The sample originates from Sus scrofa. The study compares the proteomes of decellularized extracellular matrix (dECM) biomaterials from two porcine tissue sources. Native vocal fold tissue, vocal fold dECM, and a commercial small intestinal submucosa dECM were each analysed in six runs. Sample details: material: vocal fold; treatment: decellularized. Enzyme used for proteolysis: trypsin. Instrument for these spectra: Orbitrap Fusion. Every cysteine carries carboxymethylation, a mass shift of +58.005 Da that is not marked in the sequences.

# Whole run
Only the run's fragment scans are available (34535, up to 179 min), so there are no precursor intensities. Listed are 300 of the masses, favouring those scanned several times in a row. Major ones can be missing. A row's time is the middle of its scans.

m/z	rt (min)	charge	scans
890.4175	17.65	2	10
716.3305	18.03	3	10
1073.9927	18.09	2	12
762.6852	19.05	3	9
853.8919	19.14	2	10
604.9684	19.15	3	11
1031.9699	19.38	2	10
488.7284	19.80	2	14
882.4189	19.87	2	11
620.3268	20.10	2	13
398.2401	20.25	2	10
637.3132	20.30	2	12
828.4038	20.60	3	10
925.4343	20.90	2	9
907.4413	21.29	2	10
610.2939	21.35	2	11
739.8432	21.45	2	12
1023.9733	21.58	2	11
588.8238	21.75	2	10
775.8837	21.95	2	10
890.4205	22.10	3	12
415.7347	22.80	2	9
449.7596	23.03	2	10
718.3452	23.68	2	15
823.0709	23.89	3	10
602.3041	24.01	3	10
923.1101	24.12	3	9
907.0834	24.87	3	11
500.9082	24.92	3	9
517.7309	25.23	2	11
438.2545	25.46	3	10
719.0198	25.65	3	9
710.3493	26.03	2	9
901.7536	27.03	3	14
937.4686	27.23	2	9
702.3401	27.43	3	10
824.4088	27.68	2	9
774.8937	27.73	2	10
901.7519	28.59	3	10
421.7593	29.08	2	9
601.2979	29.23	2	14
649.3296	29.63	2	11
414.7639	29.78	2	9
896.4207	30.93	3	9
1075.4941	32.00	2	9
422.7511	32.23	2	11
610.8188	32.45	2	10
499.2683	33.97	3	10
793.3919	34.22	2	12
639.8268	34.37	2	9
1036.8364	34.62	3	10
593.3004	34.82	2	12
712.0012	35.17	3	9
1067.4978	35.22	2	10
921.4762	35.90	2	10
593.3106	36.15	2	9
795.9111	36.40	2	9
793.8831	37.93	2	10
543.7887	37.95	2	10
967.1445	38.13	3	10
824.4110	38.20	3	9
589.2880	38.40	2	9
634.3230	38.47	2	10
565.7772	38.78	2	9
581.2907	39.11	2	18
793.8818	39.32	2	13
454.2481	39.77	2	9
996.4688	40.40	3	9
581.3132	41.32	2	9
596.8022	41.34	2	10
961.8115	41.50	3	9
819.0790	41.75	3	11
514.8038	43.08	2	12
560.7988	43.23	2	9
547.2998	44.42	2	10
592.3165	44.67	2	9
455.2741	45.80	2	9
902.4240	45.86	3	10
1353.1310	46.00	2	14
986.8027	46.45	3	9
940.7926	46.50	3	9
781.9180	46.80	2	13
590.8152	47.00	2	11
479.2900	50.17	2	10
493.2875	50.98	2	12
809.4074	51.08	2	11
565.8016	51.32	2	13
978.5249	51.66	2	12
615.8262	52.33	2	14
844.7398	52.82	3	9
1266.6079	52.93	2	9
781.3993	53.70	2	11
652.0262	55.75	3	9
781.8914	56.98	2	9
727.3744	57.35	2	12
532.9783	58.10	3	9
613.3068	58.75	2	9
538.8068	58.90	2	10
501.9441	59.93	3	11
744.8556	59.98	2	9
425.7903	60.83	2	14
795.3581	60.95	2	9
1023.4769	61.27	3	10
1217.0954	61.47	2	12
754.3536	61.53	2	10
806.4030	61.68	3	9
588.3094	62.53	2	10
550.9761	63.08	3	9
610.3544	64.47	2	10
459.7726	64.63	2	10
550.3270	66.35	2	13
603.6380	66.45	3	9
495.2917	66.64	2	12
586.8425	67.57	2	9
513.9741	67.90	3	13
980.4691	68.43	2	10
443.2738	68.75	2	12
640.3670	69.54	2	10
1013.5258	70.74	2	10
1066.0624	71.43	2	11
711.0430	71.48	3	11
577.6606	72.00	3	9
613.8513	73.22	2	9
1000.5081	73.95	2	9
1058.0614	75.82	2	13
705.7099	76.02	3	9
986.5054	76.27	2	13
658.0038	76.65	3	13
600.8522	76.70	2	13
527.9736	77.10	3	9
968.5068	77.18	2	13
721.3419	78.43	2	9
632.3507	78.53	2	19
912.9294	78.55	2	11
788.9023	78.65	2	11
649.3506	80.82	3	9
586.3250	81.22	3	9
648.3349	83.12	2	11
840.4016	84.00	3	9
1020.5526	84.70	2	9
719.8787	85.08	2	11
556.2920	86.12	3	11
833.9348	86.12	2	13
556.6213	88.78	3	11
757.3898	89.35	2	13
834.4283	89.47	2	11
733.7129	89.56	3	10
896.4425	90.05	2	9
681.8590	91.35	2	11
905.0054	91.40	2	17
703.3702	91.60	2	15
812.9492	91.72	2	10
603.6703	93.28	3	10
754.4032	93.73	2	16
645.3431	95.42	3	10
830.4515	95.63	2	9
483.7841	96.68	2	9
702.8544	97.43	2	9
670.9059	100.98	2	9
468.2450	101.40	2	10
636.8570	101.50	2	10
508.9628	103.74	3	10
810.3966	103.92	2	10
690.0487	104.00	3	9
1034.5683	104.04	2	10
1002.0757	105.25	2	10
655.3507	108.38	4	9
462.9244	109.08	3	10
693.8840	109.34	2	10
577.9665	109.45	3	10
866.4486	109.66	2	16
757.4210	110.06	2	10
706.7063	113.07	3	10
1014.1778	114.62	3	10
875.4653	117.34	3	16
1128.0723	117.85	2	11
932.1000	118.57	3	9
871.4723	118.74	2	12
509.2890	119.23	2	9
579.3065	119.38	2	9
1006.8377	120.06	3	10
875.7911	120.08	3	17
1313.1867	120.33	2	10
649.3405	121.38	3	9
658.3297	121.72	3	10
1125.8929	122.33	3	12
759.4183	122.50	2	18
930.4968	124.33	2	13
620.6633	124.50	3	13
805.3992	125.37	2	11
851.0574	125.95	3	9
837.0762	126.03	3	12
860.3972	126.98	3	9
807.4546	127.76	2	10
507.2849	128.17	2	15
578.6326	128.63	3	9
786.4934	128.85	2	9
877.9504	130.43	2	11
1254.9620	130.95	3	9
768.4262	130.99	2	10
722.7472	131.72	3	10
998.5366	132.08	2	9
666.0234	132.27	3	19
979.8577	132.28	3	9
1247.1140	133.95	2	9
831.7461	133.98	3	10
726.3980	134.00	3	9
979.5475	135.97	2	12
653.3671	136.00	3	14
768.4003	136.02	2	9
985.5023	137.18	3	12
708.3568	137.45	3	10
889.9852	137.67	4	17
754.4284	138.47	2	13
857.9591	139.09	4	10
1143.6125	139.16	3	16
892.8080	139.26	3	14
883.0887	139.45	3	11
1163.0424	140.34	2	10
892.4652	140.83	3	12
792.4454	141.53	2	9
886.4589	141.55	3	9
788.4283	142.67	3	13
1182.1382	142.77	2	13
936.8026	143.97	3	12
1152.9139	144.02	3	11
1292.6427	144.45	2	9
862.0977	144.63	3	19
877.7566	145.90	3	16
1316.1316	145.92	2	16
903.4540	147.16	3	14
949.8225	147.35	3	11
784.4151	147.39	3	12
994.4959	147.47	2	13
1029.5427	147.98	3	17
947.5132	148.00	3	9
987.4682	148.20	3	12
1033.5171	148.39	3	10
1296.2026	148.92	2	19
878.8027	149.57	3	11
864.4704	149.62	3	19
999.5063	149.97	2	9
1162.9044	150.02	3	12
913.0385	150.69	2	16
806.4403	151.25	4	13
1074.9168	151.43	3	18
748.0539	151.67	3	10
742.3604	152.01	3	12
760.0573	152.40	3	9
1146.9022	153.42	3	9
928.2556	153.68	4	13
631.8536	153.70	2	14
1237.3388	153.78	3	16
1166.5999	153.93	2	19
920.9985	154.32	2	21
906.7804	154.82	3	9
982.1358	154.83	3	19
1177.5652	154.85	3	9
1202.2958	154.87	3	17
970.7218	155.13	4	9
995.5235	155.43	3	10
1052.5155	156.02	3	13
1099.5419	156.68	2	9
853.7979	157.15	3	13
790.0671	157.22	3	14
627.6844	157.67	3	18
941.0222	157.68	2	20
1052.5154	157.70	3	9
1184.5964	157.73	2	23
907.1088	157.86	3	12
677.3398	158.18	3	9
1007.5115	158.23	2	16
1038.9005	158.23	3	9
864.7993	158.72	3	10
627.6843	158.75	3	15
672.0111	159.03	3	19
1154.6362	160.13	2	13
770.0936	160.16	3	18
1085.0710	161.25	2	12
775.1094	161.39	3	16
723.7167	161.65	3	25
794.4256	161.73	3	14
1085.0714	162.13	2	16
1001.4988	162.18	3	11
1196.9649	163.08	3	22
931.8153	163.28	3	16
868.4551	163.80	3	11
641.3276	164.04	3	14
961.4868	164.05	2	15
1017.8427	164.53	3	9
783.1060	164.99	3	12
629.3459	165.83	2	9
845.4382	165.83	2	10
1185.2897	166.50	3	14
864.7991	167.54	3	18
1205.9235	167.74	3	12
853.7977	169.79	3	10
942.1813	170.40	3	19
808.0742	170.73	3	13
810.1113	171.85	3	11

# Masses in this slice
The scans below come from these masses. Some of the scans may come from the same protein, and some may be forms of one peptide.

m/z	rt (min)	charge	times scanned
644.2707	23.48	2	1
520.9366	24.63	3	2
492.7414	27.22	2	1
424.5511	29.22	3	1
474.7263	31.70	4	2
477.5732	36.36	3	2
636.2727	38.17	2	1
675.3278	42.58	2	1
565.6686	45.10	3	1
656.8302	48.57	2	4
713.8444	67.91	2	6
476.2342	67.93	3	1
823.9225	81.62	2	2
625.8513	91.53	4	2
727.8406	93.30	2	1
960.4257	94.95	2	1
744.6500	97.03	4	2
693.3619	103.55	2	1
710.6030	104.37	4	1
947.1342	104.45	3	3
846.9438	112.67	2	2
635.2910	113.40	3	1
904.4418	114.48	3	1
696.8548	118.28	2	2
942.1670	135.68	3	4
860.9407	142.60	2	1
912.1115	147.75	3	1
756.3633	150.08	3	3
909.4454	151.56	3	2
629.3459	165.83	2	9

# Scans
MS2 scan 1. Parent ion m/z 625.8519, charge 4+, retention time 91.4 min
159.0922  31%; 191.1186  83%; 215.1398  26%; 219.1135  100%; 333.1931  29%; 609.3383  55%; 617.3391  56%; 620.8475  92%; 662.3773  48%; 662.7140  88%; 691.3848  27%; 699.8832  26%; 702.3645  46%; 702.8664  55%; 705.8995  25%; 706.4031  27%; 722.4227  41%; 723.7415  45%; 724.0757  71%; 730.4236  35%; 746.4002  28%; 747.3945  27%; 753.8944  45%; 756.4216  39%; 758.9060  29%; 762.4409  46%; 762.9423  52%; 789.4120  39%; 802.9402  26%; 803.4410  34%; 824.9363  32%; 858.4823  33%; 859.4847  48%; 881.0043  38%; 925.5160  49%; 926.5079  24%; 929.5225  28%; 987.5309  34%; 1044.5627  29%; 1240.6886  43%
Identified fragments: [(333.19, "y(3) +SAR"), (609.34, "y(5) +YL"), (722.42, "y(6) +I"), (859.48, "y(7) +H"), (987.53, "y(8) +Q"), (1044.56, "y(9) +G"), (1240.69, "y(11) +PV"), (620.85, "y(11)++"), (705.90, "y(13)++ +GL"), (762.44, "y(14)++ +L"), (662.38, "y(18)+++"), (691.38, "y(19)+++ +S"), (723.74, "y(20)+++ +P"), (219.11, "b(2) +FA"), (191.12, "a(2)"), (662.71, "y(18)+++ isotope"), (706.40, "y(13)++ isotope"), (724.08, "y(20)+++ isotope"), (762.94, "y(14)++ isotope")]
Putative peptide: FALPSPQHVLGLPVGQHIYLSAR
Conf.: 99%

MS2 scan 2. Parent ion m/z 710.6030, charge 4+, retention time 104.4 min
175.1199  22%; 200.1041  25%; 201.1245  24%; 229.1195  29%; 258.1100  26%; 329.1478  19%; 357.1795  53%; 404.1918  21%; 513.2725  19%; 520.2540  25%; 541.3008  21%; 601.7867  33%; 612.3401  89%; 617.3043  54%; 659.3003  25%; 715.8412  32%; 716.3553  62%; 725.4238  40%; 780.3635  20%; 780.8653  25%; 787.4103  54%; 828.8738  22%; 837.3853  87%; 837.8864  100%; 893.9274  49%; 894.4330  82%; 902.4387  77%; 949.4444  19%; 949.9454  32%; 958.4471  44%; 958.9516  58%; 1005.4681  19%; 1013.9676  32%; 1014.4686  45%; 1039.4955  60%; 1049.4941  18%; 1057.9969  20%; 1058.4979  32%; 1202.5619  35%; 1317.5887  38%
Identified fragments: [(175.12, "y(1) +R"), (404.19, "y(3) +ND"), (617.30, "y(5) +NV"), (787.41, "y(7) +AV"), (902.44, "y(8) +D"), (1039.50, "y(9) +H"), (520.25, "y(9)++"), (1202.56, "y(10) +Y"), (601.79, "y(10)++"), (1317.59, "y(11) +D"), (659.30, "y(11)++"), (715.84, "y(12)++ +L"), (780.36, "y(13)++ +E"), (837.39, "y(14)++ +N"), (893.93, "y(15)++ +L"), (958.45, "y(16)++ +E"), (1058.00, "y(18)++ +AQ"), (229.12, "b(2) +VE"), (357.18, "b(3) +Q"), (541.30, "b(5) +IA"), (612.34, "b(6) +A"), (725.42, "b(7) +I"), (828.87, "y(14)-NH3++"), (949.44, "y(16)-H2O++"), (1013.97, "y(17)-NH3++"), (201.12, "a(2)"), (200.10, "int(AQ)"), (258.11, "int(EQ)"), (329.15, "int(AQE)"), (780.87, "y(13)++ isotope"), (837.89, "y(14)++ isotope"), (894.43, "y(15)++ isotope"), (949.95, "y(16)-H2O++ isotope"), (958.95, "y(16)++ isotope"), (1014.47, "y(17)-NH3++ isotope"), (1058.50, "y(18)++ isotope")]
Putative peptide: VEQIAAIAQELNELDYHDAVNVNDR
Conf.: 99%

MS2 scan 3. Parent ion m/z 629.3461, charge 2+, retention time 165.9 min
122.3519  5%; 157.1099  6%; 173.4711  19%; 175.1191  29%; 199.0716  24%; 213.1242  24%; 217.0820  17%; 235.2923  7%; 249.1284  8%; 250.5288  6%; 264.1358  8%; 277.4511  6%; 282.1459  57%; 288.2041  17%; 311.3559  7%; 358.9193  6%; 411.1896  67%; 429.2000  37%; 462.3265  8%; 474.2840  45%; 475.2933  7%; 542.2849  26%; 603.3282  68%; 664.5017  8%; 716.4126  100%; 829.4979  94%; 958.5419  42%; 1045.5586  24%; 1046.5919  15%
Identified fragments: [(175.12, "y(1) +R"), (288.20, "y(2) +I"), (474.28, "y(3) +W"), (603.33, "y(4) +E"), (716.41, "y(5) +L"), (829.50, "y(6) +L"), (958.54, "y(7) +E"), (213.12, "b(2) +(fo)-LA"), (429.20, "b(4) +SE"), (542.28, "b(5) +L"), (157.11, "y(1)-H2O"), (282.15, "b(3)-H2O"), (411.19, "b(4)-H2O"), (199.07, "int(SE-H2O)"), (217.08, "int(SE)")]
Putative peptide: (fo)-LASELLEWIR
Conf.: 90%

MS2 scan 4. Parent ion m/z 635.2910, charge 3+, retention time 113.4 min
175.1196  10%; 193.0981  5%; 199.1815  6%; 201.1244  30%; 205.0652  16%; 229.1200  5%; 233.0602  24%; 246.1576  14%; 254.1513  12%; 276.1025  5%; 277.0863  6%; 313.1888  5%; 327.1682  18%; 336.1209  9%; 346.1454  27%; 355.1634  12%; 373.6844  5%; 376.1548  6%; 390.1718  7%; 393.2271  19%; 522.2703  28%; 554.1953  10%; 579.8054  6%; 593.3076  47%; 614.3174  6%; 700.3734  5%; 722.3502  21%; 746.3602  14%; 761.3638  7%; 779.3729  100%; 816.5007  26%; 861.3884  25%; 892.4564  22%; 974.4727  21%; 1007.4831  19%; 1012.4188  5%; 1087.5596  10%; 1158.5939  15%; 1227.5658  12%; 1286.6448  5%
Identified fragments: [(175.12, "y(1) +R"), (246.16, "y(2) +A"), (393.23, "y(3) +F"), (522.27, "y(4) +E"), (593.31, "y(5) +A"), (722.35, "y(6) +E"), (779.37, "y(7) +G"), (892.46, "y(8) +L"), (1007.48, "y(9) +D"), (1227.57, "y(11) +GY"), (233.06, "b(2) +AC"), (346.15, "b(3) +L"), (1012.42, "b(9)"), (761.36, "y(7)-H2O"), (205.07, "a(2)"), (201.12, "int(IS)"), (276.10, "int(SMG)"), (336.12, "int(GYD)")]
Putative peptide: ACLISMGYDLGEAEFAR
Conf.: 99%
Likely interfering peptide: DLM(ox)ELQALIDSHFEAR (3+, m/z 635.31): b(2) 229.12, b(3) 376.15, y(6) 746.36, y(7) 861.39, y(8) 974.47, y(9) 1087.56, y(10) 1158.59

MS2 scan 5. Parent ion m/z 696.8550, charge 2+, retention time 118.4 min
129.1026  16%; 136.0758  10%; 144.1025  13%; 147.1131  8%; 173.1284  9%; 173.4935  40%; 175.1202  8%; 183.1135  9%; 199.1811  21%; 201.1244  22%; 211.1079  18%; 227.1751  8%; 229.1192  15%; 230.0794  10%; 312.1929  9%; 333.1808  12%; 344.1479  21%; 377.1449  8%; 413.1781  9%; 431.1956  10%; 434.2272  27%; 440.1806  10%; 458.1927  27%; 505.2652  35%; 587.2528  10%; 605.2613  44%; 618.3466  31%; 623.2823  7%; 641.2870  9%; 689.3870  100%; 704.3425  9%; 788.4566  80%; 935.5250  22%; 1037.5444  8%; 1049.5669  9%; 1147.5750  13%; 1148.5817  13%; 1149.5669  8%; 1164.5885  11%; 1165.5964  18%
Identified fragments: [(147.11, "y(1) +K"), (333.18, "y(3) +GE"), (434.23, "y(4) +T"), (505.27, "y(5) +A"), (618.35, "y(6) +L"), (689.39, "y(7) +A"), (788.46, "y(8) +V"), (935.53, "y(9) +F"), (1049.57, "y(10) +N"), (1164.59, "y(11) +D"), (229.12, "b(2) +(fo)-TV"), (344.15, "b(3) +D"), (458.19, "b(4) +N"), (605.26, "b(5) +F"), (129.10, "y(1)-H2O"), (1147.58, "y(11)-NH3"), (211.11, "b(2)-H2O"), (440.18, "b(4)-H2O"), (587.25, "b(5)-H2O"), (201.12, "a(2)"), (230.08, "int(DN)"), (377.14, "int(DNF)"), (1148.58, "y(11)-NH3 isotope")]
Putative peptide: (fo)-TVDNFVALATGEK
Conf.: 85%

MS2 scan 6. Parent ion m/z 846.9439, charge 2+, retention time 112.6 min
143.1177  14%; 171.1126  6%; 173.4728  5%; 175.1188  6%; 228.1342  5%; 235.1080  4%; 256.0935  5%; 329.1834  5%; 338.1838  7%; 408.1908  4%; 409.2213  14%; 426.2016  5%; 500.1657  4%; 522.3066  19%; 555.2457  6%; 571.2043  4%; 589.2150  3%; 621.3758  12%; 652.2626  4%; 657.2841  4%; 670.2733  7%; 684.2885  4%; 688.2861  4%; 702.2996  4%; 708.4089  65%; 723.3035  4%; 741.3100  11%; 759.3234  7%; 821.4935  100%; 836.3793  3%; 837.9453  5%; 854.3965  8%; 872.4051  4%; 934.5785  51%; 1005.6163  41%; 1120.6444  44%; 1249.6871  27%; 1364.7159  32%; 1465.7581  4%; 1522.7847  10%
Identified fragments: [(175.12, "y(1) +R"), (338.18, "y(2) +Y"), (409.22, "y(3) +A"), (522.31, "y(4) +L"), (621.38, "y(5) +V"), (708.41, "y(6) +S"), (821.49, "y(7) +I"), (934.58, "y(8) +I"), (1005.62, "y(9) +A"), (1120.64, "y(10) +D"), (1249.69, "y(11) +E"), (1364.72, "y(12) +D"), (1465.76, "y(13) +T"), (1522.78, "y(14) +G"), (171.11, "b(2) +GL"), (228.13, "b(3) +G"), (329.18, "b(4) +T"), (688.29, "b(7) +DED"), (759.32, "b(8) +A"), (872.41, "b(9) +I"), (426.20, "b(5)-H2O"), (555.25, "b(6)-H2O"), (670.27, "b(7)-H2O"), (741.31, "b(8)-H2O"), (854.40, "b(9)-H2O"), (143.12, "a(2)"), (837.95, "prec-H2O++"), (235.11, "int(AY)")]
Putative peptide: GLGTDEDAIISVLAYR
Conf.: 99%

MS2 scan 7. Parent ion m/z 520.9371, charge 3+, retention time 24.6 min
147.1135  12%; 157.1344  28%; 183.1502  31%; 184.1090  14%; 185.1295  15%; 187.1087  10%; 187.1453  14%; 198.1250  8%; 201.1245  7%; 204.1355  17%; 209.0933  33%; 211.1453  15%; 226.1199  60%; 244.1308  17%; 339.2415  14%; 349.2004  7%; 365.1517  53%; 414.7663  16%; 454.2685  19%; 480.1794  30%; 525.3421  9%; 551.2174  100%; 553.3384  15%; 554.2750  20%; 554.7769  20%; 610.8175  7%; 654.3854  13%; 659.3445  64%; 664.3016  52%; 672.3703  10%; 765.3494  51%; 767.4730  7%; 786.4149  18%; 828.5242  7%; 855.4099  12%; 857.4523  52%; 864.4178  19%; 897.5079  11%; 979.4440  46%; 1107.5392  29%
Identified fragments: [(147.11, "y(1) +K"), (204.14, "y(2) +G"), (365.15, "y(3) +C"), (480.18, "y(4) +D"), (551.22, "y(5) +A"), (664.30, "y(6) +I"), (765.35, "y(7) +T"), (864.42, "y(8) +V"), (979.44, "y(9) +D"), (1107.54, "y(10) +K"), (554.28, "y(10)++"), (610.82, "y(11)++ +L"), (659.34, "y(12)++ +P"), (244.13, "b(2) +DK"), (454.27, "b(4) +PL"), (349.20, "b(6)++ +KD"), (897.51, "b(8) +VT"), (187.11, "y(2)-NH3"), (226.12, "b(2)-H2O"), (157.13, "int(IA-CO)"), (183.15, "int(PL-CO)"), (185.13, "int(IA)"), (201.12, "int(VT)"), (211.15, "int(PL)"), (339.24, "int(KPL)"), (553.34, "int(PLKDV)"), (654.39, "int(PLKDVT)"), (554.78, "y(10)++ isotope")]
Putative peptide: DKPLKDVTIADCGK
Conf.: 99%

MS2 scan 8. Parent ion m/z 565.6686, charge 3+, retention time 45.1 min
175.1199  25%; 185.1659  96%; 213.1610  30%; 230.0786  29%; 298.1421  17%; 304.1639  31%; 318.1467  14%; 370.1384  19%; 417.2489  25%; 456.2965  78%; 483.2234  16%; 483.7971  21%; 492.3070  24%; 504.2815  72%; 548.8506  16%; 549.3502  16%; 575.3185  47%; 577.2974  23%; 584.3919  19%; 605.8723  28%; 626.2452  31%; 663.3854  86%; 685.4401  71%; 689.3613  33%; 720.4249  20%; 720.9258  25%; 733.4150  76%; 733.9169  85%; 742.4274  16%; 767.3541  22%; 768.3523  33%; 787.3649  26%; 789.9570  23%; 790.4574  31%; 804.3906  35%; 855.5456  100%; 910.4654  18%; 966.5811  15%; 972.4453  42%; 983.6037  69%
Identified fragments: [(175.12, "y(1) +R"), (456.30, "y(4) +PAI"), (584.39, "y(5) +K"), (685.44, "y(6) +T"), (855.55, "y(8) +GI"), (983.60, "y(9) +Q"), (492.31, "y(9)++"), (548.85, "y(10)++ +I"), (605.87, "y(11)++ +N"), (663.39, "y(12)++ +D"), (213.16, "b(2) +VL"), (966.58, "y(9)-NH3"), (483.80, "y(9)-NH3++"), (733.42, "y(13)-NH3++"), (789.96, "y(14)-NH3++"), (185.17, "a(2)"), (230.08, "int(DN)"), (549.35, "y(10)++ isotope"), (733.92, "y(13)-NH3++ isotope"), (790.46, "y(14)-NH3++ isotope")]
Putative peptide: VLR(cit)DNIQGITKPAIR
Conf.: 90%

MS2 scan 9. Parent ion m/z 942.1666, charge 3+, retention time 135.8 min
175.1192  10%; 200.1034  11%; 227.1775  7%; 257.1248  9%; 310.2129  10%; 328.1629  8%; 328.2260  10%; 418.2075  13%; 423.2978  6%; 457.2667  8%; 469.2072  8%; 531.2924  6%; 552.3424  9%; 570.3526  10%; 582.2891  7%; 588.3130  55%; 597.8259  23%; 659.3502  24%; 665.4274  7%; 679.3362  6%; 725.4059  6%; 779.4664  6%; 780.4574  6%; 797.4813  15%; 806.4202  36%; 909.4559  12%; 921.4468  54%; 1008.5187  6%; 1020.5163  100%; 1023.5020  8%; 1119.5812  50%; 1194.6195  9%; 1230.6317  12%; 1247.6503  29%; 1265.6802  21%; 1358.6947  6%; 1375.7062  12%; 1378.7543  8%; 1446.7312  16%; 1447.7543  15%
Identified fragments: [(175.12, "y(1) +R"), (418.21, "y(3) +QD"), (531.29, "y(4) +L"), (588.31, "y(5) +G"), (659.35, "y(6) +A"), (806.42, "y(7) +F"), (921.45, "y(8) +D"), (1020.52, "y(9) +V"), (1119.58, "y(10) +V"), (1247.65, "y(11) +Q"), (1375.71, "y(12) +Q"), (1446.73, "y(13) +A"), (227.18, "b(2) +LL"), (328.23, "b(3) +T"), (570.35, "b(5) +IE"), (797.48, "b(7) +LN"), (1265.68, "b(12)"), (1378.75, "b(13) +I"), (1230.63, "y(11)-NH3"), (310.21, "b(3)-H2O"), (423.30, "b(4)-H2O"), (552.34, "b(5)-H2O"), (665.43, "b(6)-H2O"), (779.47, "b(7)-H2O"), (780.46, "b(7)-NH3"), (200.10, "int(AQ)"), (257.12, "int(QQ)"), (328.16, "int(AQQ)"), (457.27, "int(LTIE)"), (469.21, "int(PDNAA)"), (582.29, "int(PDNAAI)")]
Putative peptide: LLTIELNPDNAAIAQQVVDFAGLQDR
Conf.: 99%

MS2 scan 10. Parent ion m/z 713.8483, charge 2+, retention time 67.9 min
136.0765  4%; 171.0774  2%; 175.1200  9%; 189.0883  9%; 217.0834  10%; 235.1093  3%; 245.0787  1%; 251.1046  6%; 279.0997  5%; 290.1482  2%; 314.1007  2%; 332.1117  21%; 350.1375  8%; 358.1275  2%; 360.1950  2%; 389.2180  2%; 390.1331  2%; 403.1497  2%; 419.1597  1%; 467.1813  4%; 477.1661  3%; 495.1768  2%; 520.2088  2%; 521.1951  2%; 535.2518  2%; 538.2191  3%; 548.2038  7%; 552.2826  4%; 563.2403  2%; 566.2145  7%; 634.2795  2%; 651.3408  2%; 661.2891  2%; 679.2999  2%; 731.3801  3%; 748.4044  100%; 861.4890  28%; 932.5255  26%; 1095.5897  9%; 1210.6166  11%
Identified fragments: [(175.12, "y(1) +R"), (290.15, "y(2) +D"), (389.22, "y(3) +V"), (552.28, "y(4) +Y"), (748.40, "y(6) +PV"), (861.49, "y(7) +L"), (932.53, "y(8) +A"), (1095.59, "y(9) +Y"), (1210.62, "y(10) +D"), (217.08, "b(2) +SE"), (332.11, "b(3) +D"), (495.18, "b(4) +Y"), (566.21, "b(5) +A"), (679.30, "b(6) +L"), (535.25, "y(4)-NH3"), (731.38, "y(6)-NH3"), (314.10, "b(3)-H2O"), (477.17, "b(4)-H2O"), (548.20, "b(5)-H2O"), (661.29, "b(6)-H2O"), (189.09, "a(2)"), (467.18, "a(4)"), (538.22, "a(5)"), (235.11, "int(YA)"), (245.08, "int(ED)"), (251.10, "int(DY-CO)"), (279.10, "int(DY)"), (350.14, "int(DYA)"), (360.20, "int(PVY)"), (136.08, "Imm-Y")]
Putative peptide: SEDYALPVYVDR
Conf.: 99%

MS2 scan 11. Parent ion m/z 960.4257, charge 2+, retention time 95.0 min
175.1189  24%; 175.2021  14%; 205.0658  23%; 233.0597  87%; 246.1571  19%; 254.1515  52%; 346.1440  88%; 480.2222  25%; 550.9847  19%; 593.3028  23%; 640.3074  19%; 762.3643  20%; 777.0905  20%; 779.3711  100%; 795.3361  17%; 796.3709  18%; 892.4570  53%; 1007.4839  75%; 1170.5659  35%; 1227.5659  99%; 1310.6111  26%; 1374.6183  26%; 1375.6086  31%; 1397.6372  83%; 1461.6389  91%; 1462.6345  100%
Against scan 4, the neutral mass is about 15.99 Da heavier. Shared peaks include that scan's b(3), y(1), y(2), y(5), y(7), y(8), y(9) and y(11).
Identified fragments: [(175.12, "y(1) +R"), (246.16, "y(2) +A"), (593.30, "y(5) +AEF"), (779.37, "y(7) +GE"), (892.46, "y(8) +L"), (1007.48, "y(9) +D"), (1227.57, "y(11) +GY"), (1374.62, "y(12) +M(ox)"), (1461.64, "y(13) +S"), (233.06, "b(2) +AC"), (346.14, "b(3) +L"), (1310.61, "y(12)-CH4SO"), (1397.64, "y(13)-CH4SO"), (205.07, "a(2)"), (1462.63, "y(13) isotope")]
Putative peptide: ACLISM(ox)GYDLGEAEFAR
Conf.: 99%

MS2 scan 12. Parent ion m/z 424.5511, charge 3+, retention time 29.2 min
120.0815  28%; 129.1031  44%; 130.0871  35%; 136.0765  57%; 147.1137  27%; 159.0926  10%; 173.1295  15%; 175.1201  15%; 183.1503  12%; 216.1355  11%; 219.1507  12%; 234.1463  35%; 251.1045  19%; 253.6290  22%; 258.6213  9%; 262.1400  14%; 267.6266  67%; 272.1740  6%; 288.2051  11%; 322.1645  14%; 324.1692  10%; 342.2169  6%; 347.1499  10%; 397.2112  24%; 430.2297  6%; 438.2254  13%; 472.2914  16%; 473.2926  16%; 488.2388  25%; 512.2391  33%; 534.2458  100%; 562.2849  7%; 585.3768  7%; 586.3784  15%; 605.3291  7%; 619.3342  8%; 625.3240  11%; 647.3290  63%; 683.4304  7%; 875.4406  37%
Identified fragments: [(147.11, "y(1) +K"), (234.15, "y(2) +S"), (397.21, "y(3) +Y"), (512.24, "y(4) +D"), (625.32, "y(5) +I"), (322.16, "b(2) +(fo)-HR"), (534.25, "b(4) +PD"), (267.63, "b(4)++"), (647.33, "b(5) +L"), (324.17, "b(5)++"), (875.44, "b(7) +ID"), (438.23, "b(7)++"), (129.10, "y(1)-H2O"), (130.09, "y(1)-NH3"), (216.14, "y(2)-H2O"), (258.62, "b(4)-H2O++"), (619.33, "a(5)"), (251.10, "int(YS)"), (136.08, "Imm-Y")]
Putative peptide: (fo)-HRPDLIDYSK
Conf.: 85%

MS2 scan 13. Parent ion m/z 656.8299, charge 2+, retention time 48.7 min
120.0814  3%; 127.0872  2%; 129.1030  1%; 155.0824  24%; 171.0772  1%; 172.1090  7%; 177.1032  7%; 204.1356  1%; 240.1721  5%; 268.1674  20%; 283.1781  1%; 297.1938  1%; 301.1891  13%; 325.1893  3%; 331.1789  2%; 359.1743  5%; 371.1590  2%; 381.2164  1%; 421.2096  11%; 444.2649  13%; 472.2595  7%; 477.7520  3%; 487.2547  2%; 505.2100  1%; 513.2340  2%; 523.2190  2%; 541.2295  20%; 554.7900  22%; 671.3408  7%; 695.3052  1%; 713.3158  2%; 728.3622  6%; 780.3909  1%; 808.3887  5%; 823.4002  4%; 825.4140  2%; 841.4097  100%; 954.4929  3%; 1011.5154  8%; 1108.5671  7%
Identified fragments: no assignments
Putative peptide: no confident match

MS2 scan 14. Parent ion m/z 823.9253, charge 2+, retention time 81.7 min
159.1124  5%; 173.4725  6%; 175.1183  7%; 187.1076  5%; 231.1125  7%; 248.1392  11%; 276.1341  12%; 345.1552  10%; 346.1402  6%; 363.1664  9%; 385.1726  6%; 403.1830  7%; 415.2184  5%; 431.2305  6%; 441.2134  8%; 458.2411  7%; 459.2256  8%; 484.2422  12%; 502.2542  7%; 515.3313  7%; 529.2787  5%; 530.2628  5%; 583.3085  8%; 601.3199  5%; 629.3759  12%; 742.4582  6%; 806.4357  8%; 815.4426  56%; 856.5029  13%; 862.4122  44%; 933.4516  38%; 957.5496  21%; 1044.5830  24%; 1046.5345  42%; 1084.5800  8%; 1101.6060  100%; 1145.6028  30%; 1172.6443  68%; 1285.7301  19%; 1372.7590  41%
Identified fragments: [(175.12, "y(1) +R"), (862.41, "y(8)"), (933.45, "y(9) +A"), (1046.53, "y(10) +I"), (1145.60, "y(11) +V"), (187.11, "b(2) +SV"), (403.18, "b(4) +TD"), (502.25, "b(5) +V"), (601.32, "b(6) +V"), (385.17, "b(4)-H2O"), (484.24, "b(5)-H2O"), (583.31, "b(6)-H2O"), (159.11, "a(2)"), (415.22, "int(VTDV)")]
Putative peptide: SVTDVVIAPLCTSAGR
Conf.: 90%
Likely interfering peptide: QFSLAGSTNLNGGLLR (2+, m/z 824.44): b(2) 276.13, b(3) 363.17, y(5) 515.33, y(6) 629.38, y(7) 742.46, y(8) 856.50, y(9) 957.55, y(10) 1044.58, y(11) 1101.61, y(12) 1172.64, y(13) 1285.73, y(14) 1372.76

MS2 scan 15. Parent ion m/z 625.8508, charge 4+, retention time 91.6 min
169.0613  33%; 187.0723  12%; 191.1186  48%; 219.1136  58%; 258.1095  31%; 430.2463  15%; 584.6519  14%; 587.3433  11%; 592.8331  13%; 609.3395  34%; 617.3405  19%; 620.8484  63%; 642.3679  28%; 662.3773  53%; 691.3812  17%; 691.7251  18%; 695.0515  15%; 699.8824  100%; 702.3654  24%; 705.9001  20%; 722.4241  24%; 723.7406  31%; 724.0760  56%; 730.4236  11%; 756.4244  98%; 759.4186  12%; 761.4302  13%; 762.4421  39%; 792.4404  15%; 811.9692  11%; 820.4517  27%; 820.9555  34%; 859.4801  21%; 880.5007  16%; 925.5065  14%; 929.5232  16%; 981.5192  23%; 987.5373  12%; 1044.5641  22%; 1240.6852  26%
Same precursor as scan 1 and at about the same time. The peaks in common include that scan's y(9), y(11), y(11)++, y(13)++, y(14)++, y(18)+++, y(19)+++ and y(20)+++.
Identified fragments: [(609.34, "y(5)"), (722.42, "y(6) +I"), (859.48, "y(7) +H"), (430.25, "y(7)++"), (987.54, "y(8) +Q"), (1044.56, "y(9) +G"), (1240.69, "y(11) +PV"), (620.85, "y(11)++"), (705.90, "y(13)++ +GL"), (762.44, "y(14)++ +L"), (811.97, "y(15)++ +V"), (880.50, "y(16)++ +H"), (587.34, "y(16)+++"), (662.38, "y(18)+++ +PQ"), (691.38, "y(19)+++ +S"), (723.74, "y(20)+++ +P"), (761.43, "y(21)+++ +L"), (219.11, "b(2) +FA"), (191.12, "a(2)"), (724.08, "y(20)+++ isotope")]
Putative peptide: FALPSPQHVLGLPVGQHIYLSAR
Conf.: 99%

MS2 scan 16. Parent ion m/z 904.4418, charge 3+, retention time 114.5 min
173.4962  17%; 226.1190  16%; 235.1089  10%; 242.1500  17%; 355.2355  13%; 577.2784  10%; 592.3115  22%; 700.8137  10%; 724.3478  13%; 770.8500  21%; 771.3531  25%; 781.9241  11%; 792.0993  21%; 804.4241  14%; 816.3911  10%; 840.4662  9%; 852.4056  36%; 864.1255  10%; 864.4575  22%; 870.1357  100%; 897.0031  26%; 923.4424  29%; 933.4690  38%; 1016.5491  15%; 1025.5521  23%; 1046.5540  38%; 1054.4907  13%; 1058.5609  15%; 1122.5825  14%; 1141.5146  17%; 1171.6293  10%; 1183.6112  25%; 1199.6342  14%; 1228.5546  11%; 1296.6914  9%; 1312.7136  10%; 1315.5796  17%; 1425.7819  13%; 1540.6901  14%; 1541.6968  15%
Identified fragments: [(577.28, "y(4)"), (724.35, "y(5) +F"), (852.41, "y(7) +GA"), (923.44, "y(8) +A"), (1054.49, "y(9) +M"), (1141.51, "y(10) +S"), (1228.55, "y(11) +S"), (1315.58, "y(12) +S"), (1540.69, "y(14) +PQ"), (770.85, "y(14)++"), (242.15, "b(2) +IQ"), (355.24, "b(3) +I"), (1058.56, "b(10)"), (1171.63, "b(11) +L"), (771.35, "y(14)++ isotope"), (1541.70, "y(14) isotope")]
Putative peptide: IQIVSFSGEPLPQSSSMAGAFSWER
Conf.: 99%

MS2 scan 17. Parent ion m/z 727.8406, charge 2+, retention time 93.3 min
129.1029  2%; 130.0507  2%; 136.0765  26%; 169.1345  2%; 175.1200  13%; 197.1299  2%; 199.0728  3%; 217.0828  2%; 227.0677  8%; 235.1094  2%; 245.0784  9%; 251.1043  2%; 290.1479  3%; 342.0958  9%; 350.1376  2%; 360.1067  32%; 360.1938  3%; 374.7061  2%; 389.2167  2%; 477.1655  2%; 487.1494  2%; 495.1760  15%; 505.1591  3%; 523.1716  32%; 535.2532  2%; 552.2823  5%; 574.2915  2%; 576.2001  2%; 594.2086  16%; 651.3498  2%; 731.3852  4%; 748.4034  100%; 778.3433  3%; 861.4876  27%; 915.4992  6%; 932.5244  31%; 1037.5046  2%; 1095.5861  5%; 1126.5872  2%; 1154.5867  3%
Relative to scan 10, this peptide measures about 27.98 Da heavier. Recurring here: scan 10's y(1), y(2), y(3), y(4), y(6), y(7), y(8) and y(9). Shifted by that mass: scan 10's b(4) to 523.17, b(5) to 594.21.
Identified fragments: [(175.12, "y(1) +R"), (290.15, "y(2) +D"), (389.22, "y(3) +V"), (552.28, "y(4) +Y"), (651.35, "y(5) +V"), (748.40, "y(6) +P"), (374.71, "y(6)++"), (861.49, "y(7) +L"), (932.52, "y(8) +A"), (1095.59, "y(9) +Y"), (245.08, "b(2) +(fo)-SE"), (360.11, "b(3) +D"), (523.17, "b(4) +Y"), (594.21, "b(5) +A"), (535.25, "y(4)-NH3"), (915.50, "y(8)-NH3"), (227.07, "b(2)-H2O"), (342.10, "b(3)-H2O"), (505.16, "b(4)-H2O"), (576.20, "b(5)-H2O"), (217.08, "a(2)"), (495.18, "a(4)"), (169.13, "int(PV-CO)"), (197.13, "int(PV)"), (235.11, "int(YA)"), (350.14, "int(DYA)"), (360.19, "int(PVY)"), (574.29, "int(PVYVD)"), (136.08, "Imm-Y")]
Putative peptide: (fo)-SEDYALPVYVDR
Conf.: 80%
Runners-up: S(fo)EDYALPVYVDR (5%)
Too few site-determining ions to place the modification firmly.

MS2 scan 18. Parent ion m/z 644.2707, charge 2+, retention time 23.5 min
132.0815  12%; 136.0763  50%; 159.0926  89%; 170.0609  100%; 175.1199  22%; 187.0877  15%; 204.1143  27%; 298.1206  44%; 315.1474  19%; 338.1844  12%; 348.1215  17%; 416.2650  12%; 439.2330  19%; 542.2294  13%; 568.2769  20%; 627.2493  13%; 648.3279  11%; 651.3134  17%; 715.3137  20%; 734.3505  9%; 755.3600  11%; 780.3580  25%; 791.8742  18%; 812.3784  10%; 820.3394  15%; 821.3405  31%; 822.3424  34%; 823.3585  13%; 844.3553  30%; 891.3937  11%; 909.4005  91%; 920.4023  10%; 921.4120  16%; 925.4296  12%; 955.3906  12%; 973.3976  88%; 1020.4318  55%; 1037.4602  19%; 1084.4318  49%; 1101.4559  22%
Identified fragments: [(175.12, "y(1) +R"), (338.18, "y(2) +Y"), (439.23, "y(3) +T"), (568.28, "y(4) +E"), (715.31, "y(5) +M(ox)"), (844.36, "y(6) +E"), (973.40, "y(7) +E"), (1101.46, "y(8) +Q"), (315.15, "b(2) +WQ"), (651.31, "y(5)-CH4SO"), (780.36, "y(6)-CH4SO"), (909.40, "y(7)-CH4SO"), (955.39, "y(7)-H2O"), (1037.46, "y(8)-CH4SO"), (1084.43, "y(8)-NH3"), (542.23, "y(8)-H2O++"), (298.12, "b(2)-NH3"), (136.08, "Imm-Y"), (159.09, "Imm-W")]
Putative peptide: WQEEM(ox)ETYR
Conf.: 99%

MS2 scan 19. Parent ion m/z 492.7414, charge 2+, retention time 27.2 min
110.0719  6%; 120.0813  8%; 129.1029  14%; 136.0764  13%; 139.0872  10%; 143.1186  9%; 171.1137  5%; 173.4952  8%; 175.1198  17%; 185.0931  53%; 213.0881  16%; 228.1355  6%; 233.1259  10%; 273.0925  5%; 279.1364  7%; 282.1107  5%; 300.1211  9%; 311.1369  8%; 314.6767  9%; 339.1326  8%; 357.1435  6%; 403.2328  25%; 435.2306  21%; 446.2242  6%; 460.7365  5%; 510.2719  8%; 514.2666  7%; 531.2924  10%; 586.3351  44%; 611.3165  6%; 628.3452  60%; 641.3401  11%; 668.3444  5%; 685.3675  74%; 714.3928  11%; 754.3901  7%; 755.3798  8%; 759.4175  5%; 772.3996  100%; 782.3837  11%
Identified fragments: no assignments
Putative peptide: no confident match

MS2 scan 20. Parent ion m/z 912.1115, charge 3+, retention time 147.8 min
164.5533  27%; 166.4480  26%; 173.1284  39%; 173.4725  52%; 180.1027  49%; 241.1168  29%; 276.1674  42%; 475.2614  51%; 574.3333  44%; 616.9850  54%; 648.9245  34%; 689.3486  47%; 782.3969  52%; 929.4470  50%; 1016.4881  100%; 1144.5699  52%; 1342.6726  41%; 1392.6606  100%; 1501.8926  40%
Identified fragments: [(276.17, "y(2) +TR"), (782.40, "y(6)"), (929.45, "y(7) +F"), (1016.49, "y(8) +S"), (1392.66, "y(11) +TFQ"), (475.26, "b(4)"), (574.33, "b(5) +V"), (689.35, "b(6) +D"), (1342.67, "b(13)")]
Putative peptide: IM(ox)TLVDPNGQGTVTFQSFIDFMTR
Conf.: 90%

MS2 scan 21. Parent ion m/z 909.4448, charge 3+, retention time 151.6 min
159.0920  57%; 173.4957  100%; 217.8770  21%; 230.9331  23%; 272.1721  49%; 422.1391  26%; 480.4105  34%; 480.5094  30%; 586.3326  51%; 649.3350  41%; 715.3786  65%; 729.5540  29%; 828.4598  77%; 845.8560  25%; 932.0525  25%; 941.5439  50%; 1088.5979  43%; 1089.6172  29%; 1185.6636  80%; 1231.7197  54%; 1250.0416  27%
Identified fragments: [(272.17, "y(2) +PR"), (586.33, "y(5) +SQV"), (715.38, "y(6) +E"), (828.46, "y(7) +L"), (941.54, "y(8) +L"), (1185.66, "y(10) +PF"), (422.14, "int(CPY)"), (159.09, "Imm-W")]
Putative peptide: GVDCPYLATYVDWPFLLESQVPR
Conf.: 90%

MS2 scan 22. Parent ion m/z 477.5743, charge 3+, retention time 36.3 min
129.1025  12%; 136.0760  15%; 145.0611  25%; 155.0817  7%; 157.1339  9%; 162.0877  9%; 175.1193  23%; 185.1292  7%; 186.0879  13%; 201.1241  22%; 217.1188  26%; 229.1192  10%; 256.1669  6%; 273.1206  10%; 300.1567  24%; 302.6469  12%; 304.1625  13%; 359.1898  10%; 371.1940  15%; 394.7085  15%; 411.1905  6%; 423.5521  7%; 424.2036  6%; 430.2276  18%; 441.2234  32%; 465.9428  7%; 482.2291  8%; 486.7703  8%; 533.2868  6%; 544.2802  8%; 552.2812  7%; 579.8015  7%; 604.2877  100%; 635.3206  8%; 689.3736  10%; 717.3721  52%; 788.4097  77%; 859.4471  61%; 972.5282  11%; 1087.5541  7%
Identified fragments: [(175.12, "y(1) +R"), (304.16, "y(2) +E"), (441.22, "y(3) +H"), (604.29, "y(4) +Y"), (302.65, "y(4)++"), (717.37, "y(5) +I"), (359.19, "y(5)++"), (788.41, "y(6) +A"), (394.71, "y(6)++"), (859.45, "y(7) +A"), (430.23, "y(7)++"), (972.53, "y(8) +L"), (486.77, "y(8)++"), (1087.55, "y(9) +D"), (544.28, "y(9)++"), (579.80, "y(10)++ +A"), (145.06, "b(2) +SG"), (273.12, "b(3) +Q"), (635.32, "y(11)-NH3++"), (157.13, "int(LA-CO)"), (185.13, "int(LA)"), (186.09, "int(GQ)"), (201.12, "int(DL-CO)"), (229.12, "int(DL)"), (256.17, "int(LAA)"), (300.16, "int(ADL)"), (371.19, "int(ADLA)"), (136.08, "Imm-Y")]
Putative peptide: SGQADLAAIYHER
Conf.: 99%

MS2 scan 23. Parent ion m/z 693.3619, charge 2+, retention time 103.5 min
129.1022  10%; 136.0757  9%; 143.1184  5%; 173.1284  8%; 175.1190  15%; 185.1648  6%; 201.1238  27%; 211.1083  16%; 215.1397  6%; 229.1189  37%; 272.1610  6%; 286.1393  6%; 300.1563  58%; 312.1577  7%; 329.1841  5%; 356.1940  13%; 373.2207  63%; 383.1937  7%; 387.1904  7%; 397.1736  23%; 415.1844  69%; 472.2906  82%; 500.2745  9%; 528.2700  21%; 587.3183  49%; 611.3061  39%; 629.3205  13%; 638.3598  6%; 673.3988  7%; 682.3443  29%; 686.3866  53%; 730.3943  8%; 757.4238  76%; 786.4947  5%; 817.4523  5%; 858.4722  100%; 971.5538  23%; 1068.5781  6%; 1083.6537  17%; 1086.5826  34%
Identified fragments: [(175.12, "y(1) +R"), (373.22, "y(3) +PT"), (472.29, "y(4) +V"), (587.32, "y(5) +D"), (686.39, "y(6) +V"), (757.42, "y(7) +A"), (858.47, "y(8) +T"), (971.55, "y(9) +L"), (1086.58, "y(10) +D"), (229.12, "b(2) +(fo)-SL"), (300.16, "b(3) +A"), (415.18, "b(4) +D"), (528.27, "b(5) +L"), (629.32, "b(6) +T"), (356.19, "y(3)-NH3"), (1068.58, "y(10)-H2O"), (211.11, "b(2)-H2O"), (397.17, "b(4)-H2O"), (611.31, "b(6)-H2O"), (682.34, "b(7)-H2O"), (201.12, "a(2)"), (272.16, "a(3)"), (387.19, "a(4)"), (500.27, "a(5)"), (215.14, "int(LT)"), (286.14, "int(AVD)"), (312.16, "int(DVP)")]
Putative peptide: (fo)-SLADLTAVDVPTR
Conf.: 85%

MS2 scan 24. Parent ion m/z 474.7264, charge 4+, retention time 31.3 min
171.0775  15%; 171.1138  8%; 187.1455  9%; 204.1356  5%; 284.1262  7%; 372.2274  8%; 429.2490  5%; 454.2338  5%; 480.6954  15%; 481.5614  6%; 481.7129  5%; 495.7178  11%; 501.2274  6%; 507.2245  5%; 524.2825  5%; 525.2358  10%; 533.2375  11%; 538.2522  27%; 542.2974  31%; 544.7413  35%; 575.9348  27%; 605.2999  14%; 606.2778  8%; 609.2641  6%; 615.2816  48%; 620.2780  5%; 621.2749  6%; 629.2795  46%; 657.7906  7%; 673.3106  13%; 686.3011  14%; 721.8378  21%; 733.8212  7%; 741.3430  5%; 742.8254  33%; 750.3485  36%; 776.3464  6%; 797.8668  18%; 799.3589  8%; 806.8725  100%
Identified fragments: no assignments
Putative peptide: none found

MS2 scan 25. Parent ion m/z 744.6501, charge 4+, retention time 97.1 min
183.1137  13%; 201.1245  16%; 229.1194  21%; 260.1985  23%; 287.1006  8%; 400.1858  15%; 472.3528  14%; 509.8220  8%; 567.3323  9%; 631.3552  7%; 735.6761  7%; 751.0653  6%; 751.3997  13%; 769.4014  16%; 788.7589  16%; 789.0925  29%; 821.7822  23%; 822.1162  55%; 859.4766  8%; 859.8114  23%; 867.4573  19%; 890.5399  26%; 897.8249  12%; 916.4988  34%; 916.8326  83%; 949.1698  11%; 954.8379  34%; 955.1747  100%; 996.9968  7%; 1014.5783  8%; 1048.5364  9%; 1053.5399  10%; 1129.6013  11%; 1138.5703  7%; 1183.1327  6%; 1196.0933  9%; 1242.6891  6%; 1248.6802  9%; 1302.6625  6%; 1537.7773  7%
Identified fragments: [(260.20, "y(2) +IK"), (472.35, "y(4) +LV"), (890.54, "y(8)"), (509.82, "y(9)++ +K"), (567.33, "y(10)++ +D"), (1537.78, "y(14)"), (769.40, "y(14)++"), (867.46, "y(16)++ +PV"), (751.07, "y(20)+++"), (788.76, "y(21)+++ +I"), (821.78, "y(22)+++ +V"), (859.48, "y(23)+++ +L"), (916.50, "y(25)+++ +GN"), (954.84, "y(26)+++ +D"), (229.12, "b(2) +ID"), (400.19, "b(4) +GN"), (1242.69, "b(11)"), (201.12, "a(2)"), (287.10, "int(DGN)"), (751.40, "y(20)+++ isotope"), (789.09, "y(21)+++ isotope"), (822.12, "y(22)+++ isotope"), (859.81, "y(23)+++ isotope"), (916.83, "y(25)+++ isotope"), (955.17, "y(26)+++ isotope")]
Putative peptide: IDGNLVIRPYTPVSSDDDKGFVDLVIK
Conf.: 99%

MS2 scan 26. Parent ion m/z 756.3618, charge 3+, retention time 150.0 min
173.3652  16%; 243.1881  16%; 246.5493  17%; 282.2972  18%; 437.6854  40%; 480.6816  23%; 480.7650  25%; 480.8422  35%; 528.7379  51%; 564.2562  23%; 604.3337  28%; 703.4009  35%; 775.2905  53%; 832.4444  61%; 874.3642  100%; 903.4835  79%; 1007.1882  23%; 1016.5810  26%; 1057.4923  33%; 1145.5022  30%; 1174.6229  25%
Identified fragments: [(604.33, "y(6)"), (832.44, "y(8) +DL"), (564.26, "b(5)")]
Putative peptide: ASYLEIYN(deam)EDVHDLLGADTK
Conf.: 55%

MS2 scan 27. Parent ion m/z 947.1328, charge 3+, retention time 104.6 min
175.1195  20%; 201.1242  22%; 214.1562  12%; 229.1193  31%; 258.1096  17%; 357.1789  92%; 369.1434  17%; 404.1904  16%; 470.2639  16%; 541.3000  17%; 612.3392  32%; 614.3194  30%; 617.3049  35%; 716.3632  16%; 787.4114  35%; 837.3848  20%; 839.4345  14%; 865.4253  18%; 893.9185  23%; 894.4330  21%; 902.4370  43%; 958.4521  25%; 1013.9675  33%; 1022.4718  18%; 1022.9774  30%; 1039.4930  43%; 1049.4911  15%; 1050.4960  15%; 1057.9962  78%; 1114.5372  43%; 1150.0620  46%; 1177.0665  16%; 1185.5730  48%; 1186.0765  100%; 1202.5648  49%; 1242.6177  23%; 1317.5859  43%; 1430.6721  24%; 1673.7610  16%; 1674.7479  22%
The same neutral mass as scan 2, at another charge and at about the same time. The peaks in common include that scan's y(8), y(9), y(10), y(11), y(14)++, y(15)++, y(16)++ and y(18)++.
Identified fragments: [(175.12, "y(1) +R"), (404.19, "y(3) +ND"), (617.30, "y(5) +NV"), (716.36, "y(6) +V"), (787.41, "y(7) +A"), (902.44, "y(8) +D"), (1039.49, "y(9) +H"), (1202.56, "y(10) +Y"), (1317.59, "y(11) +D"), (1430.67, "y(12) +L"), (1673.76, "y(14) +NE"), (837.38, "y(14)++"), (893.92, "y(15)++ +L"), (958.45, "y(16)++ +E"), (1022.47, "y(17)++ +Q"), (1058.00, "y(18)++ +A"), (1114.54, "y(19)++ +I"), (1150.06, "y(20)++ +A"), (1185.57, "y(21)++ +A"), (229.12, "b(2) +VE"), (357.18, "b(3) +Q"), (470.26, "b(4) +I"), (541.30, "b(5) +A"), (612.34, "b(6) +A"), (1013.97, "y(17)-NH3++"), (1049.49, "y(18)-NH3++"), (1177.07, "y(21)-NH3++"), (201.12, "a(2)"), (258.11, "int(EQ)"), (1022.98, "y(17)++ isotope"), (1186.08, "y(21)++ isotope")]
Putative peptide: VEQIAAIAQELNELDYHDAVNVNDR
Conf.: 99%

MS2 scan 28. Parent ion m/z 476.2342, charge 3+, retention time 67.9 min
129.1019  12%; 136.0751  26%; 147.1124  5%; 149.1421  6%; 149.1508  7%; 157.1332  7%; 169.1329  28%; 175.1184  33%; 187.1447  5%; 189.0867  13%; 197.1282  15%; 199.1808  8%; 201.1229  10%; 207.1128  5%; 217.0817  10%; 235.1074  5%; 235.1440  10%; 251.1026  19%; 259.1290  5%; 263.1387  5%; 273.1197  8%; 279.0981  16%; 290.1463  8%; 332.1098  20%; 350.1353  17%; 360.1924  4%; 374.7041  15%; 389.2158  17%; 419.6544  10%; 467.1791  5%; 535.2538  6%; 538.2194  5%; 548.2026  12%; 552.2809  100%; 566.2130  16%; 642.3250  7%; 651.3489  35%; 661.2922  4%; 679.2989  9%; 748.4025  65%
Same neutral mass as scan 10, in a different charge state and at about the same time. Recurring here: that scan's b(3), b(5), b(6), y(1), y(2), y(3), y(4) and y(6).
Identified fragments: [(175.12, "y(1) +R"), (290.15, "y(2) +D"), (389.22, "y(3) +V"), (552.28, "y(4) +Y"), (651.35, "y(5) +V"), (748.40, "y(6) +P"), (374.70, "y(6)++"), (217.08, "b(2) +SE"), (332.11, "b(3) +D"), (566.21, "b(5) +YA"), (679.30, "b(6) +L"), (273.12, "y(2)-NH3"), (535.25, "y(4)-NH3"), (548.20, "b(5)-H2O"), (661.29, "b(6)-H2O"), (189.09, "a(2)"), (538.22, "a(5)"), (169.13, "int(PV-CO)"), (197.13, "int(PV)"), (207.11, "int(YA-CO)"), (235.11, "int(YA)"), (235.14, "int(VY-CO)"), (251.10, "int(DY-CO)"), (263.14, "int(VY)"), (279.10, "int(DY)"), (350.14, "int(DYA)"), (360.19, "int(PVY)"), (136.08, "Imm-Y")]
Putative peptide: SEDYALPVYVDR
Conf.: 99%

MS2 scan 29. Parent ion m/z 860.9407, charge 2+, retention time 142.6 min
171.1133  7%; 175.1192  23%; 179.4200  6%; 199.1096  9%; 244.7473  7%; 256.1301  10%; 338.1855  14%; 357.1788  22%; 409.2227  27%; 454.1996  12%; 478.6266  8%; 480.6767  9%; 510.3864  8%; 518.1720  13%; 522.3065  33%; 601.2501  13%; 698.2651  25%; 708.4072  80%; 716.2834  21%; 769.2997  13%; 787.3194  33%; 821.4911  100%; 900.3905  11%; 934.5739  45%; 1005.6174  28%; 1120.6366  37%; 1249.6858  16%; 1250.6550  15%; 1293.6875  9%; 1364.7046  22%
Relative to scan 6, this peptide measures about 27.99 Da heavier. Recurring here: that scan's y(4), y(6), y(7), y(8), y(9), y(10), y(11) and y(12). Moved by the same mass: scan 6's b(2) to 199.11, b(3) to 256.13, b(4) to 357.18, b(7) to 716.28, b(8) to 787.32.
Identified fragments: [(175.12, "y(1) +R"), (338.19, "y(2) +Y"), (409.22, "y(3) +A"), (522.31, "y(4) +L"), (708.41, "y(6) +SV"), (821.49, "y(7) +I"), (934.57, "y(8) +I"), (1005.62, "y(9) +A"), (1120.64, "y(10) +D"), (1249.69, "y(11) +E"), (1364.70, "y(12) +D"), (199.11, "b(2) +(fo)-GL"), (256.13, "b(3) +G"), (357.18, "b(4) +T"), (601.25, "b(6) +DE"), (716.28, "b(7) +D"), (787.32, "b(8) +A"), (900.39, "b(9) +I"), (454.20, "b(5)-H2O"), (698.27, "b(7)-H2O"), (769.30, "b(8)-H2O"), (171.11, "a(2)")]
Putative peptide: (fo)-GLGTDEDAIISVLAYR
Conf.: 90%

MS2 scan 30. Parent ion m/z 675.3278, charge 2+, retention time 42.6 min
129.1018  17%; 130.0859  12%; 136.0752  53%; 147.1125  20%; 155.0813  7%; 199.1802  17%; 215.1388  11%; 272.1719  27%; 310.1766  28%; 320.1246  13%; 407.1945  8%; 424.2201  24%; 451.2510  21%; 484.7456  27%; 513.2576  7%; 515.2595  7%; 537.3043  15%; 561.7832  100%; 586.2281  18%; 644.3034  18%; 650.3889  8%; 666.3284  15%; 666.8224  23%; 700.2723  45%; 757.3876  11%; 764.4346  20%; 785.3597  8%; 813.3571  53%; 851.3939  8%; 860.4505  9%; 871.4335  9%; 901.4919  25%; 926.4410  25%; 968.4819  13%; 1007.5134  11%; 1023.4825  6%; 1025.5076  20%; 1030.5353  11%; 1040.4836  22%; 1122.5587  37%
Identified fragments: [(147.11, "y(1) +K"), (310.18, "y(2) +Y"), (424.22, "y(3) +N"), (537.30, "y(4) +I"), (650.39, "y(5) +I"), (764.43, "y(6) +N"), (901.49, "y(7) +H"), (451.25, "y(7)++"), (1030.54, "y(8) +E"), (320.12, "b(2) +(fo)-QY"), (586.23, "b(4) +EH"), (700.27, "b(5) +N"), (813.36, "b(6) +I"), (926.44, "b(7) +I"), (1040.48, "b(8) +N"), (129.10, "y(1)-H2O"), (130.09, "y(1)-NH3"), (407.19, "y(3)-NH3"), (785.36, "a(6)"), (666.33, "prec-H2O++"), (666.82, "prec-NH3++"), (136.08, "Imm-Y")]
Putative peptide: (fo)-QYEHNIINYK
Conf.: 90%

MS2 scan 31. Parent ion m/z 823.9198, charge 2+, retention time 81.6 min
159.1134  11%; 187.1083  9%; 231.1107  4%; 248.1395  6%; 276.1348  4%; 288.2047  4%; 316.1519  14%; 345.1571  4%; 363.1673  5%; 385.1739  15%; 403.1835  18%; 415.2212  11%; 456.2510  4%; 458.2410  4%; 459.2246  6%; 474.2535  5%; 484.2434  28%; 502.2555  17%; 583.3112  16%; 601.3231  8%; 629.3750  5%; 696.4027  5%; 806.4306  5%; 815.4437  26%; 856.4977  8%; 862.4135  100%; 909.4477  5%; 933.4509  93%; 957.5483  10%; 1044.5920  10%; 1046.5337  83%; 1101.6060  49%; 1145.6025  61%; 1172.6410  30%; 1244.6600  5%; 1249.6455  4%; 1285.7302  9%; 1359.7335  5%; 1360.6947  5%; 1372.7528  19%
The same precursor as scan 14 and at about the same time. The peaks in common include scan 14's b(2), b(4), b(5), b(6), y(8), y(9), y(10) and y(11).
Identified fragments: [(862.41, "y(8)"), (933.45, "y(9) +A"), (1046.53, "y(10) +I"), (1145.60, "y(11) +V"), (1244.66, "y(12) +V"), (187.11, "b(2) +SV"), (403.18, "b(4) +TD"), (502.26, "b(5) +V"), (601.32, "b(6) +V"), (385.17, "b(4)-H2O"), (484.24, "b(5)-H2O"), (583.31, "b(6)-H2O"), (696.40, "b(7)-H2O"), (159.11, "a(2)"), (316.15, "int(VTD)"), (415.22, "int(VTDV)")]
Putative peptide: SVTDVVIAPLCTSAGR
Conf.: 90%
Likely interfering peptide: QFSLAGSTNLNGGLLR (2+, m/z 824.44): b(2) 276.13, y(2) 288.20, b(3) 363.17, y(6) 629.38, y(8) 856.50, y(9) 957.55, y(11) 1101.61, y(12) 1172.64, y(13) 1285.73, b(14) 1360.69, y(14) 1372.75

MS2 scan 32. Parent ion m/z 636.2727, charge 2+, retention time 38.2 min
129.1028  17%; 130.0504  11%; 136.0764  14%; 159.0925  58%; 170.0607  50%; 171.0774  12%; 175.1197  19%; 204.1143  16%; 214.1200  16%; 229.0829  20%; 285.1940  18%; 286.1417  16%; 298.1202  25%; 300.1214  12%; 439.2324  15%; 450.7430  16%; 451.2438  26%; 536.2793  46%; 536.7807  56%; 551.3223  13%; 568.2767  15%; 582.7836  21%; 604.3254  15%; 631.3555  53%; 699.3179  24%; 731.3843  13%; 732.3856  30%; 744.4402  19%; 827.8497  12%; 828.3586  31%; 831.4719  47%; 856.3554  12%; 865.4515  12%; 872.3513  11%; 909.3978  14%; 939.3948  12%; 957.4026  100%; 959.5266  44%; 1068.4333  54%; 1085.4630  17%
Relative to scan 18, this peptide measures about 16.00 Da lighter. Recurring here: scan 18's y(1), y(3) and y(4). Shifted by that mass: scan 18's y(5) to 699.32, y(6) to 828.36, y(7) to 957.40, y(8) to 1085.46.
Identified fragments: [(175.12, "y(1) +R"), (439.23, "y(3) +TY"), (568.28, "y(4) +E"), (699.32, "y(5) +M"), (828.36, "y(6) +E"), (957.40, "y(7) +E"), (1085.46, "y(8) +Q"), (939.39, "y(7)-H2O"), (1068.43, "y(8)-NH3"), (298.12, "b(2)-NH3"), (136.08, "Imm-Y"), (159.09, "Imm-W")]
Putative peptide: WQEEMETYR
Conf.: 99%
Likely interfering peptide: VGGVQSLGGTGALR (2+, m/z 636.36): b(3) 214.12, y(7) 631.36, y(8) 744.44, y(9) 831.47, y(10) 959.53

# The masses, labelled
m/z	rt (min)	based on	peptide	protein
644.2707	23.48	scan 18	WQEEM(ox)ETYR	APOA1
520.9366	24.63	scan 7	DKPLKDVTIADCGK	PPIB
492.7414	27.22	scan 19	not assigned	-
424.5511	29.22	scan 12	(fo)-HRPDLIDYSK	ACTN2
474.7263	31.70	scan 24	not assigned	-
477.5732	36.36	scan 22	SGQADLAAIYHER	ENPP6
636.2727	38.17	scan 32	WQEEMETYR	APOA1
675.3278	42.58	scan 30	(fo)-QYEHNIINYK	ACTN2
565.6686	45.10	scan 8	VLR(cit)DNIQGITKPAIR	Histone H4 (P62802)
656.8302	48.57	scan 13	not assigned	-
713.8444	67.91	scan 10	SEDYALPVYVDR	COX4I1
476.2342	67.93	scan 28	SEDYALPVYVDR	COX4I1
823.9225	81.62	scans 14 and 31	SVTDVVIAPLCTSAGR	CAV2
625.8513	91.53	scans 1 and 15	FALPSPQHVLGLPVGQHIYLSAR	a variant or close relative of CYB5R3
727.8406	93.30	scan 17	(fo)-SEDYALPVYVDR (site uncertain)	COX4I1
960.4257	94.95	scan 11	ACLISM(ox)GYDLGEAEFAR	ACTN2
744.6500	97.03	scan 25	IDGNLVIRPYTPVSSDDDKGFVDLVIK	CYB5R3
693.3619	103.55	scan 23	(fo)-SLADLTAVDVPTR	NADH dehydrogenase [ubiquinone] iron-sulfur protein 3, mitochondrial (A0A8D0PQH6)
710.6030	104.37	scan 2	VEQIAAIAQELNELDYHDAVNVNDR	ACTN2
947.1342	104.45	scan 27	VEQIAAIAQELNELDYHDAVNVNDR	ACTN2
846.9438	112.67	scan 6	GLGTDEDAIISVLAYR	ANXA4
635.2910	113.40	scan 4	ACLISMGYDLGEAEFAR	ACTN2
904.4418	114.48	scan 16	IQIVSFSGEPLPQSSSMAGAFSWER	Amine oxidase (A0A480RZM1)
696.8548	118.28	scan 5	(fo)-TVDNFVALATGEK	PPIB
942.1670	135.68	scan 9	LLTIELNPDNAAIAQQVVDFAGLQDR	COMT
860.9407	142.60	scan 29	(fo)-GLGTDEDAIISVLAYR	ANXA4
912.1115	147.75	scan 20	IM(ox)TLVDPNGQGTVTFQSFIDFMTR	ACTN2
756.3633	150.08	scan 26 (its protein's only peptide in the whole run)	ASYLEIYN(deam)EDVHDLLGADTK (uncertain)	Kinesin-like protein KIF17 (A0A8D1F4J9), if the peptide is right (rests on one peptide)
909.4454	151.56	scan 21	GVDCPYLATYVDWPFLLESQVPR	Amine oxidase (A0A480RZM1)
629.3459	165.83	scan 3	(fo)-LASELLEWIR	ACTN2

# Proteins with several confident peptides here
- Scans 1, 15 and 25: 2 peptides of NADH-cytochrome b5 reductase 3 (CYB5R3, P83686) or of its close relatives.
- Scans 2, 3, 4, 11, 12, 20, 27 and 30: 6 peptides of F-actin cross-linking protein (ACTN2, F1RHL9). These scans cover residues 193-202, 289-298, 458-482, 680-689 and 780-820 of its 894 residues.
- Scans 5 and 7: 2 peptides of Peptidyl-prolyl cis-trans isomerase (PPIB, A0A286ZW70). These scans cover residues 72-84 and 191-204 of its 216 residues.
- Scans 16 and 21: 2 peptides of Amine oxidase (A0A480RZM1). These scans cover residues 397-419 and 601-625 of its 759 residues.